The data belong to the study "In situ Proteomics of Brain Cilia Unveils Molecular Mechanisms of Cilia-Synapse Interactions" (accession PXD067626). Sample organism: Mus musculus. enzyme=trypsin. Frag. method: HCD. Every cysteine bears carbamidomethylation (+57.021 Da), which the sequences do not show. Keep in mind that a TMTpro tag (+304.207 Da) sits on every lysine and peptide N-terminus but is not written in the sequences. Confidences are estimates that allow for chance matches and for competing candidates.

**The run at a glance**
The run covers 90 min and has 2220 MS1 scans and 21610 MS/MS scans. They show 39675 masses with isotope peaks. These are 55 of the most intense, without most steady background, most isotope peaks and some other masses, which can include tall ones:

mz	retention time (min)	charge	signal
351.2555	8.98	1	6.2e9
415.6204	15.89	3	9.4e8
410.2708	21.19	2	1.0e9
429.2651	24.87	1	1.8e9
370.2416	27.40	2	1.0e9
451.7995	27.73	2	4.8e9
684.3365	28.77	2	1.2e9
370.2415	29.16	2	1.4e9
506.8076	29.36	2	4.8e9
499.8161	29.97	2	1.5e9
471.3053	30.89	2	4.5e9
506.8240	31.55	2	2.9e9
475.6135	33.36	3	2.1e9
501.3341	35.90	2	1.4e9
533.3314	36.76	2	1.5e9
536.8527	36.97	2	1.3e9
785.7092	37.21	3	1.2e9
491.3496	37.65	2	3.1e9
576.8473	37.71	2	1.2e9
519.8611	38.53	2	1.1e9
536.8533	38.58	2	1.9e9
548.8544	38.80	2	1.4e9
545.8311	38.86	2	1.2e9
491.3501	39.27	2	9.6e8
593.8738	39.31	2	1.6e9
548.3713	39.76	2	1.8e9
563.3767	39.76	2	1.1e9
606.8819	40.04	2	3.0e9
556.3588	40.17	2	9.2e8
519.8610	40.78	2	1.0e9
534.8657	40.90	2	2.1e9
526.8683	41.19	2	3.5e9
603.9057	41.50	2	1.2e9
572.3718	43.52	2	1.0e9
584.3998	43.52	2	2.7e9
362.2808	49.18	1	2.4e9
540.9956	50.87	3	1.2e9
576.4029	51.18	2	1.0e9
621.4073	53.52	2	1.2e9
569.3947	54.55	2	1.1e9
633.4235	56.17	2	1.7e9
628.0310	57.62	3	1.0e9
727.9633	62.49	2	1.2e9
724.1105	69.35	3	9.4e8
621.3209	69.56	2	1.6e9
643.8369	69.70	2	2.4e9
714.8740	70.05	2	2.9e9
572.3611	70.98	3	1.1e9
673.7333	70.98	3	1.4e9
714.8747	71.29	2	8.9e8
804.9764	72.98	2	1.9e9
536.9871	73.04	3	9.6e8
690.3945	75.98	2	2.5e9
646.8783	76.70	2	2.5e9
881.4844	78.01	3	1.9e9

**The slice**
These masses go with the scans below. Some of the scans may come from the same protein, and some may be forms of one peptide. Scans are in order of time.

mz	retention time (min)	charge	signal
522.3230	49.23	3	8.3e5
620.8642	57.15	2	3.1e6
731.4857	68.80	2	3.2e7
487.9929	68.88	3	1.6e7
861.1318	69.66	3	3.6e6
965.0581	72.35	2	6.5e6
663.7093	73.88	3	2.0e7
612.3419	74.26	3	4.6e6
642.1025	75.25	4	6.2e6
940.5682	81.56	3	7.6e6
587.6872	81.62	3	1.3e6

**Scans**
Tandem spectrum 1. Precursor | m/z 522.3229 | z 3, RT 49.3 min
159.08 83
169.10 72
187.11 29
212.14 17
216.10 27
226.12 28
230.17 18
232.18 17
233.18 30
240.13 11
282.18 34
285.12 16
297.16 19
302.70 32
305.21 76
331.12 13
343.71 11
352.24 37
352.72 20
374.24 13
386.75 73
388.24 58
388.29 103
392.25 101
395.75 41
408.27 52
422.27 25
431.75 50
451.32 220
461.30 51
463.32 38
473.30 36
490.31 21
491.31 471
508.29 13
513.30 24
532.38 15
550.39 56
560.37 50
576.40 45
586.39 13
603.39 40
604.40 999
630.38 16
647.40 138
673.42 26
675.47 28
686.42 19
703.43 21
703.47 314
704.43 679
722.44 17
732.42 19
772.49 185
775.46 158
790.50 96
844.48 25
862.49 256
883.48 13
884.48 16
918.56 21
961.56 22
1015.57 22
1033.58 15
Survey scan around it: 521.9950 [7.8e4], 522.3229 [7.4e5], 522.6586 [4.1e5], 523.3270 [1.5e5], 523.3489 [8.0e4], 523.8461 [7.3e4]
Ions assigned:
451.32	y1
550.39	y2
647.40	y3
704.43	y4
352.72	y4++
775.46	y5
388.24	y5++
862.49	y6
431.75	y6++
961.56	y7
392.25	b1
491.31	b2
604.40	b3
703.47	b4
790.50	b5
918.56	b7
1015.57	b8
532.38	y2-H2O
630.38	y3-NH3
686.42	y4-H2O
844.48	y6-H2O
473.30	b2-H2O
586.39	b3-H2O
772.49	b5-H2O
463.32	a2
576.40	a3
675.47	a4
159.08	int. SA
169.10	int. VS-H2O
187.11	int. VS
216.10	int. SAG
305.21	tag ion
Putative peptide: SVLVSAGN[Ammonia-loss]VK
Assignment confidence: high, 90%
Not ruled out: -
Protein: Cytoplasmic dynein 1 heavy chain 1 (Dync1h1, Q9JHU4)

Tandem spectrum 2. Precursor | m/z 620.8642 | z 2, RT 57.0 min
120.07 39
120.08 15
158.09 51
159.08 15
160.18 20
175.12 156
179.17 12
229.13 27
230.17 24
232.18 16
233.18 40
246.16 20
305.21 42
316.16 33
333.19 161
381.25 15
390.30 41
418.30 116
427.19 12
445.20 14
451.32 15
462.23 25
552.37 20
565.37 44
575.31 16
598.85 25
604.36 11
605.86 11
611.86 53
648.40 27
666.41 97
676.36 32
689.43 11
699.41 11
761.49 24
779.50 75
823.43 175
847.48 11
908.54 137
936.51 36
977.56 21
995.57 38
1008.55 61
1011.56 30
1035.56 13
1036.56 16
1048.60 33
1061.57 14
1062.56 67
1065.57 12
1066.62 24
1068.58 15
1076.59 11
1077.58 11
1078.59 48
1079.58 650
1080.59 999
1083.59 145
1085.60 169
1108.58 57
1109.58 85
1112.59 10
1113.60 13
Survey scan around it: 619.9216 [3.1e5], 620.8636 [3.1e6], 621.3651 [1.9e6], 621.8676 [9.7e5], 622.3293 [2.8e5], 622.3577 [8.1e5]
Ions assigned:
175.12	y1
246.16	y2
333.19	y3
462.23	y4
575.31	y5
676.36	y6
823.43	y7
418.30	b1
565.37	b2
666.41	b3
779.50	b4
908.54	b5
995.57	b6
1066.62	b7
158.09	y1-NH3
229.13	y2-NH3
316.16	y3-NH3
445.20	y4-NH3
648.40	b3-H2O
761.49	b4-H2O
977.56	b6-H2O
1048.60	b7-H2O
390.30	a1
611.86	parent-H2O++
120.08	immonium F
305.21	tag ion
Putative peptide: IFTIESAR
Assignment confidence: very high, 99%
Not ruled out: -
Protein: Cytoplasmic dynein 1 heavy chain 1 (Dync1h1, Q9JHU4)

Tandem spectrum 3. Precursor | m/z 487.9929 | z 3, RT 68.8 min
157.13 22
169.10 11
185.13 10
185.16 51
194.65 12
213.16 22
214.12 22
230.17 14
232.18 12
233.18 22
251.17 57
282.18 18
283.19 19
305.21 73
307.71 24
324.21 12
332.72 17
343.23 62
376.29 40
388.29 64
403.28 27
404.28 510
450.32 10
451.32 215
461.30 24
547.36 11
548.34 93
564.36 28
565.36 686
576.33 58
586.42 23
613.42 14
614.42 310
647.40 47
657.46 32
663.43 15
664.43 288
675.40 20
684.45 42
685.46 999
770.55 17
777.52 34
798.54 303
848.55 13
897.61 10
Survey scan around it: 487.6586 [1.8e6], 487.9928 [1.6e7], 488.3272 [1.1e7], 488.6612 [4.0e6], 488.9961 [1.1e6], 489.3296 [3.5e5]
Ions assigned:
451.32	y1
565.36	y2
283.19	y2++
664.43	y3
332.72	y3++
777.52	y4
848.55	y5
404.28	b1
614.42	b3
685.46	b4
798.54	b5
897.61	b6
547.36	y2-H2O
548.34	y2-NH3
647.40	y3-NH3
324.21	y3-NH3++
376.29	a1
586.42	a3
657.46	a4
770.55	a5
157.13	int. LA-CO
185.13	int. LA
185.16	int. IV-CO
213.16	int. IV
214.12	int. VN
282.18	int. PLA
305.21	tag ion
Putative peptide: VPLAIVNK
Assignment confidence: very high, 99%
Not ruled out: -
Protein: Cytoplasmic dynein 1 heavy chain 1 (Dync1h1, Q9JHU4)

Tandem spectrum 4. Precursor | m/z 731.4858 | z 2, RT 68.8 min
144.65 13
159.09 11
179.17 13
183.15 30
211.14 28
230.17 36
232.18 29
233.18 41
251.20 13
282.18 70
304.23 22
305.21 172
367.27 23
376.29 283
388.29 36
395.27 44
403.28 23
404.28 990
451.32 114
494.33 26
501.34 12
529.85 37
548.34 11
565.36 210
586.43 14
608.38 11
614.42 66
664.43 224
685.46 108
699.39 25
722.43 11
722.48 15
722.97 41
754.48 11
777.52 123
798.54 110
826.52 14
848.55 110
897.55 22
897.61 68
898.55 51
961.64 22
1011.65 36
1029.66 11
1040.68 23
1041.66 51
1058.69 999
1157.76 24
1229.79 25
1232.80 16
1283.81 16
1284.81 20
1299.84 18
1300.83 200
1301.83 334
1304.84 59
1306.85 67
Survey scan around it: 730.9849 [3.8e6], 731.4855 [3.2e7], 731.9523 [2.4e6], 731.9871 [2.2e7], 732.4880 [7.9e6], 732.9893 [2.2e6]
The same neutral mass as scan 3, in a different charge state and at about the same time. Shared peaks include that scan's b4, b5, b6, y1, y2, y3, y4 and y5.
Ions assigned:
451.32	y1
565.36	y2
664.43	y3
777.52	y4
848.55	y5
961.64	y6
1058.69	y7
529.85	y7++
404.28	b1
501.34	b2
614.42	b3
685.46	b4
798.54	b5
897.61	b6
1011.65	b7
548.34	y2-NH3
1041.66	y7-NH3
376.29	a1
586.43	a3
722.48	parent-H2O++
722.97	parent-NH3++
183.15	int. PL-CO
211.14	int. PL
282.18	int. PLA
395.27	int. PLAI
494.33	int. PLAIV
608.38	int. PLAIVN
305.21	tag ion
Putative peptide: VPLAIVNK
Assignment confidence: very high, 99%
Not ruled out: -
Protein: Cytoplasmic dynein 1 heavy chain 1 (Dync1h1, Q9JHU4)

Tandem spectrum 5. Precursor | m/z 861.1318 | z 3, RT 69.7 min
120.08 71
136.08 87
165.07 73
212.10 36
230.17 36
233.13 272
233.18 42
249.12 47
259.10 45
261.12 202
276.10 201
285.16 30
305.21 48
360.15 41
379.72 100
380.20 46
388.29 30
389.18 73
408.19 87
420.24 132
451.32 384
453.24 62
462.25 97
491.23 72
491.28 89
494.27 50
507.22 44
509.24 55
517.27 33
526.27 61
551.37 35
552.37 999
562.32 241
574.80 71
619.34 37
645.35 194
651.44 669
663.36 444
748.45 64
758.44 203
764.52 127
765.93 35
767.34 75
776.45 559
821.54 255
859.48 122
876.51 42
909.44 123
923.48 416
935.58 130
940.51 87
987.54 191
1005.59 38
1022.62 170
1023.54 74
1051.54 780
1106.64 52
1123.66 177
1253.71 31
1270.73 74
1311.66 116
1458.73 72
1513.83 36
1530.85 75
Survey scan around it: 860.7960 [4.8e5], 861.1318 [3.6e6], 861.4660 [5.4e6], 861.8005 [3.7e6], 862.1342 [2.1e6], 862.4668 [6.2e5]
Ions assigned:
451.32	y1
552.37	y2
651.44	y3
764.52	y4
821.54	y5
935.58	y6
1022.62	y7
1123.66	y8
1270.73	y9
1530.85	y11
765.93	y11++
420.24	b1
491.28	b2
562.32	b3
663.36	b4
776.45	b5
923.48	b6
1051.54	b7
1311.66	b9
1458.73	b10
1005.59	y7-NH3
1106.64	y8-NH3
1253.71	y9-NH3
1513.83	y11-NH3
645.35	b4-H2O
758.44	b5-H2O
859.48	b6-CH4SO
987.54	b7-CH4SO
748.45	a5
1023.54	a7
233.13	int. PY-CO
249.12	int. FT
259.10	int. SNG
261.12	int. PY
276.10	int. M[Oxidation]Q
285.16	int. NGL
360.15	int. TSNG
389.18	int. IM[Oxidation]Q
408.19	int. PYF
509.24	int. PYFT
120.08	immonium F
136.08	immonium Y
305.21	tag ion
Putative peptide: DAATIM[Oxidation]QPYFTSNGLVTK
Assignment confidence: very high, 99%
Not ruled out: -
Protein: Cytoplasmic dynein 1 heavy chain 1 (Dync1h1, Q9JHU4)

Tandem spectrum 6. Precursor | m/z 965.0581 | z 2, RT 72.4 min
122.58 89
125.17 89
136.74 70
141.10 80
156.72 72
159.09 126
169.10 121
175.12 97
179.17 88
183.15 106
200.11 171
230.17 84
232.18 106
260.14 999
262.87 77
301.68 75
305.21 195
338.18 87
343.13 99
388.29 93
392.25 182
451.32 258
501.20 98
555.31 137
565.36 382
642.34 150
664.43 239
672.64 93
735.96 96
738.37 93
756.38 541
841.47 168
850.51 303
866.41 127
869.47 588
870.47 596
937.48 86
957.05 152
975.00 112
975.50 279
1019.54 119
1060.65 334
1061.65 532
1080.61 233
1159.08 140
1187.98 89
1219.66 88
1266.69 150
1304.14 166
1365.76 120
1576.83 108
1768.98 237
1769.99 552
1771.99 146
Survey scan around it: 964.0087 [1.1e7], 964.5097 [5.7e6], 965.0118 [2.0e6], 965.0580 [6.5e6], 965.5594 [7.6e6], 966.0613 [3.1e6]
Ions assigned:
451.32	y1
565.36	y2
664.43	y3
850.51	y4
1060.65	y6
392.25	b1
555.31	b2
642.34	b3
756.38	b4
869.47	b5
738.37	b4-H2O
841.47	a5
159.09	immonium W
305.21	tag ion
870.47	b5 isotope
Putative peptide: SYSNLPIWVNK
Assignment confidence: very high, 99%
Not ruled out: -
Protein: Cytoplasmic dynein 1 heavy chain 1 (Dync1h1, Q9JHU4)

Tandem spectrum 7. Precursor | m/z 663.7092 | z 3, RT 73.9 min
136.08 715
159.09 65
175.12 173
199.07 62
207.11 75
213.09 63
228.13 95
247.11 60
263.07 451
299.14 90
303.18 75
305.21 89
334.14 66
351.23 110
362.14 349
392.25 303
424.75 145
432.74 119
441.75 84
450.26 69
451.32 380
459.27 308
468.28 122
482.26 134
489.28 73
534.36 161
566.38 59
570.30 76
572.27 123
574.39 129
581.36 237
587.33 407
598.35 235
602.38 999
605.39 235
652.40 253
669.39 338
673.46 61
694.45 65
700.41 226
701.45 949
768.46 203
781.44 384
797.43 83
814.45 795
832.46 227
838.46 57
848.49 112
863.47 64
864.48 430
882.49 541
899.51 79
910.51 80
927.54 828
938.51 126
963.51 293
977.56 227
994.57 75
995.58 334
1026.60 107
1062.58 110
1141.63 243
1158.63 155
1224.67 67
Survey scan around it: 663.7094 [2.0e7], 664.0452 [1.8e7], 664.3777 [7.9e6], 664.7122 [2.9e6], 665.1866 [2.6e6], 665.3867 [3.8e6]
Ions assigned:
175.12	y1
303.18	y2
459.27	y4
587.33	y5
700.41	y6
814.45	y7
927.54	y8
1026.60	y9
1141.63	y10
392.25	b1
602.38	b3
701.45	b4
848.49	b5
963.51	b6
1062.58	b7
570.30	y5-NH3
797.43	y7-NH3
910.51	y8-NH3
1224.67	y11-CH4SO
899.51	b6-CH4SO
574.39	a3
673.46	a4
228.13	int. LN
247.11	int. VM[Oxidation]
263.07	int. M[Oxidation]D
362.14	int. VM[Oxidation]D
572.27	int. PLVM[Oxidation]D
305.21	tag ion
Putative peptide: SPLVM[Oxidation]DVLNIQGVQR
Assignment confidence: very high, 99%
Not ruled out: -
Protein: Cytoplasmic dynein 1 heavy chain 1 (Dync1h1, Q9JHU4)

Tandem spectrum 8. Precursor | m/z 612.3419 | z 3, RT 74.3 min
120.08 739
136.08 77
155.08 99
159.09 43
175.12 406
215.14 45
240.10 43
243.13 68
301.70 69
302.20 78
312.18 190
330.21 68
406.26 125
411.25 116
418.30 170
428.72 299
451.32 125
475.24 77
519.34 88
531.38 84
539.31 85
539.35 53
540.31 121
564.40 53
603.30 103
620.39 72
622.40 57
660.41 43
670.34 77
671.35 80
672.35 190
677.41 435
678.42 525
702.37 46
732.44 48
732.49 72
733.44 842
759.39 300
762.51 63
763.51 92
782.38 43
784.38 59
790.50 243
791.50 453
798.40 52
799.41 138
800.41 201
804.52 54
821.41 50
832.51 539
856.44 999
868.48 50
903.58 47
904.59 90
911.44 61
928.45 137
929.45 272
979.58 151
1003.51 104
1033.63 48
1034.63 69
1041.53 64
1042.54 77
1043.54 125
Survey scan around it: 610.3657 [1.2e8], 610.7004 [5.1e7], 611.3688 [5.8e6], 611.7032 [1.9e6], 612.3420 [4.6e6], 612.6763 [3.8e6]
Ions assigned:
175.12	y1
312.18	y2
475.24	y3
603.30	y4
702.37	y5
759.39	y6
856.44	y7
428.72	y7++
1003.51	y8
418.30	b1
531.38	b2
733.44	b4
832.51	b5
979.58	b6
804.52	a5
155.08	int. PG
120.08	immonium F
136.08	immonium Y
Putative peptide: LLSDVFPGVQYHR
Assignment confidence: very high, 99%
Not ruled out: -
Protein: Cytoplasmic dynein 1 heavy chain 1 (Dync1h1, Q9JHU4)

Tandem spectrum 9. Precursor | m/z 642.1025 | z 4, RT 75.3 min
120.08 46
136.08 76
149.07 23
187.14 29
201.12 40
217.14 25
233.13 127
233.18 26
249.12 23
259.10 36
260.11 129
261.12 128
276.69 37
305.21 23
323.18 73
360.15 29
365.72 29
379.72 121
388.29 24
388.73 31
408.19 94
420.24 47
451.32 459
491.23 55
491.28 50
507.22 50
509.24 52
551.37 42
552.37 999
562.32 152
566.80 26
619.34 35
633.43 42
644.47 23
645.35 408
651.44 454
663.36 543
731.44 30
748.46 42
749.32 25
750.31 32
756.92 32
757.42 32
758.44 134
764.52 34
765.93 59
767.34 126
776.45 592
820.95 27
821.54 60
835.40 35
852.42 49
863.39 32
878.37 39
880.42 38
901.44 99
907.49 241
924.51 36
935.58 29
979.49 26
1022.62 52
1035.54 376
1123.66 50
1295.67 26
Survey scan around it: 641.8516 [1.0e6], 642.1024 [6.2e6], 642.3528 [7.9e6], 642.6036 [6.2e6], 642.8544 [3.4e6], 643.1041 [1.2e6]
Against scan 5, the neutral mass is about 15.99 Da lighter. The peaks in common include scan 5's y2, y3, y4, y5, y6, y7, y8 and y11++. Shifted by that mass: scan 5's b6 to 907.49, b7 to 1035.54, b9 to 1295.67.
Ions assigned:
451.32	y1
552.37	y2
276.69	y2++
651.44	y3
764.52	y4
821.54	y5
935.58	y6
1022.62	y7
1123.66	y8
765.93	y11++
420.24	b1
491.28	b2
562.32	b3
663.36	b4
776.45	b5
907.49	b6
1035.54	b7
1295.67	b9
633.43	y3-H2O
756.92	y11-H2O++
757.42	y11-NH3++
820.95	y12-H2O++
645.35	b4-H2O
758.44	b5-H2O
748.46	a5
201.12	int. VT
233.13	int. PY-CO
249.12	int. FT
259.10	int. SNG
260.11	int. MQ
261.12	int. PY
360.15	int. TSNG
408.19	int. PYF
509.24	int. PYFT
120.08	immonium F
136.08	immonium Y
305.21	tag ion
Putative peptide: DAATIMQPYFTSNGLVTK
Assignment confidence: very high, 99%
Not ruled out: -
Protein: Cytoplasmic dynein 1 heavy chain 1 (Dync1h1, Q9JHU4)

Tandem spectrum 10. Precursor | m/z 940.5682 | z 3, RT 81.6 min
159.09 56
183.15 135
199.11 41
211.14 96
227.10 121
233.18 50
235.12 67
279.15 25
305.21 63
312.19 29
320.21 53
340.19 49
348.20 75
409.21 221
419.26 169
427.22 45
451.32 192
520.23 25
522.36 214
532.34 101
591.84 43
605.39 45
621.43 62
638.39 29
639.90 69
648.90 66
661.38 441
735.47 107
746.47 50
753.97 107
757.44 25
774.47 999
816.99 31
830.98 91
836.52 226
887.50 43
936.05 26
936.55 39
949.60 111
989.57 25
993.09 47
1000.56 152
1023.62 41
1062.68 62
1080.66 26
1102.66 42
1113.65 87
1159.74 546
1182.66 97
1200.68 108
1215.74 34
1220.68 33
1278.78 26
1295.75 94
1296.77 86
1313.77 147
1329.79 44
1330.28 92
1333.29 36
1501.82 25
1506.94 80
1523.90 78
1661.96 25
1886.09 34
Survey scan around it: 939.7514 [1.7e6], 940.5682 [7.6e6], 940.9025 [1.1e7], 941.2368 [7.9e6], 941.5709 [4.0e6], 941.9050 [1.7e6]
Ions assigned:
451.32	y1
522.36	y2
621.43	y3
735.47	y4
836.52	y5
949.60	y6
1062.68	y7
1159.74	y8
648.90	y9++
1506.94	y11
753.97	y11++
1023.62	y16++
419.26	b1
532.34	b2
661.38	b3
774.47	b4
1000.56	b6
1113.65	b7
1200.68	b8
1313.77	b9
1523.90	b11
830.98	b12++
936.05	b14++
1278.78	y9-H2O
639.90	y9-H2O++
757.44	b4-NH3
1182.66	b8-H2O
1295.75	b9-H2O
746.47	a4
183.15	int. IP-CO
199.11	int. PE-CO
211.14	int. IP
227.10	int. PE
235.12	int. HP
340.19	int. EIP
348.20	int. PIH
427.22	int. PEIS
638.39	int. PIITNV
305.21	tag ion
936.55	b14++ isotope
Putative peptide: NIEIPEISLPIHPIITNVAK
Assignment confidence: very high, 99%
Not ruled out: -
Protein: Cytoplasmic dynein 1 heavy chain 1 (Dync1h1, Q9JHU4)

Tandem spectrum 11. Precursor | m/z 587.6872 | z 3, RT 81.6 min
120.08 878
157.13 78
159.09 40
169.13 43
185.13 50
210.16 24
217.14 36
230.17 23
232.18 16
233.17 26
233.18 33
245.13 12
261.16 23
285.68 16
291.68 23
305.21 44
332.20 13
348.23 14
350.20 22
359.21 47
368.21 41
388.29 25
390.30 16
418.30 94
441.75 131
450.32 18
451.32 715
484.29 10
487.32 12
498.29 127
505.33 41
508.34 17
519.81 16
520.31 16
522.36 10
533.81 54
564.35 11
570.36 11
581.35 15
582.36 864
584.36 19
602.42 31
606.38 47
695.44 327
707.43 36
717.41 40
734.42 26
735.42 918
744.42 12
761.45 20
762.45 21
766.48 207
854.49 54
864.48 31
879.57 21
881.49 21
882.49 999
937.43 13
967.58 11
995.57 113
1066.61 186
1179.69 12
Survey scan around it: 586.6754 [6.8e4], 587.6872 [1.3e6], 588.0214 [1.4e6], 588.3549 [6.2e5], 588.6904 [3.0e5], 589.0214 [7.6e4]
Ions assigned:
451.32	y1
582.36	y2
291.68	y2++
695.44	y3
348.23	y3++
766.48	y4
879.57	y5
418.30	b1
505.33	b2
606.38	b3
735.42	b4
882.49	b5
995.57	b6
1066.61	b7
1179.69	b8
564.35	y2-H2O
487.32	b2-H2O
717.41	b4-H2O
864.48	b5-H2O
390.30	a1
707.43	a4
854.49	a5
967.58	a6
157.13	int. LA-CO
185.13	int. LA
217.14	int. LM-CO
233.17	int. FL-CO
245.13	int. LM
261.16	int. FL
332.20	int. FLA
120.08	immonium F
305.21	tag ion
Putative peptide: ISTEFLALMK
Assignment confidence: very high, 99%
Not ruled out: -
Protein: Cytoplasmic dynein 1 heavy chain 1 (Dync1h1, Q9JHU4)

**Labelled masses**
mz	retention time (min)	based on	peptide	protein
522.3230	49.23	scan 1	SVLVSAGN[Ammonia-loss]VK	Dync1h1
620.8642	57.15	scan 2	IFTIESAR	Dync1h1
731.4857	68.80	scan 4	VPLAIVNK	Dync1h1
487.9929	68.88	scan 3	VPLAIVNK	Dync1h1
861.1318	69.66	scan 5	DAATIM[Oxidation]QPYFTSNGLVTK	Dync1h1
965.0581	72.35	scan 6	SYSNLPIWVNK	Dync1h1
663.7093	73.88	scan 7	SPLVM[Oxidation]DVLNIQGVQR	Dync1h1
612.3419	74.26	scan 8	LLSDVFPGVQYHR	Dync1h1
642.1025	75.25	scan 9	DAATIMQPYFTSNGLVTK	Dync1h1
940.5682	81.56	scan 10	NIEIPEISLPIHPIITNVAK	Dync1h1
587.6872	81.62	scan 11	ISTEFLALMK	Dync1h1

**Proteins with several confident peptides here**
- Scans 1, 2, 3, 4, 5, 6, 7, 8, 9, 10 and 11: 9 peptides of Cytoplasmic dynein 1 heavy chain 1 (Dync1h1, Q9JHU4). These scans cover residues 197-216, 715-722, 758-765, 890-900, 1569-1578, 1583-1597, 2093-2102, 2158-2170 and 2416-2433 of its 4644 residues.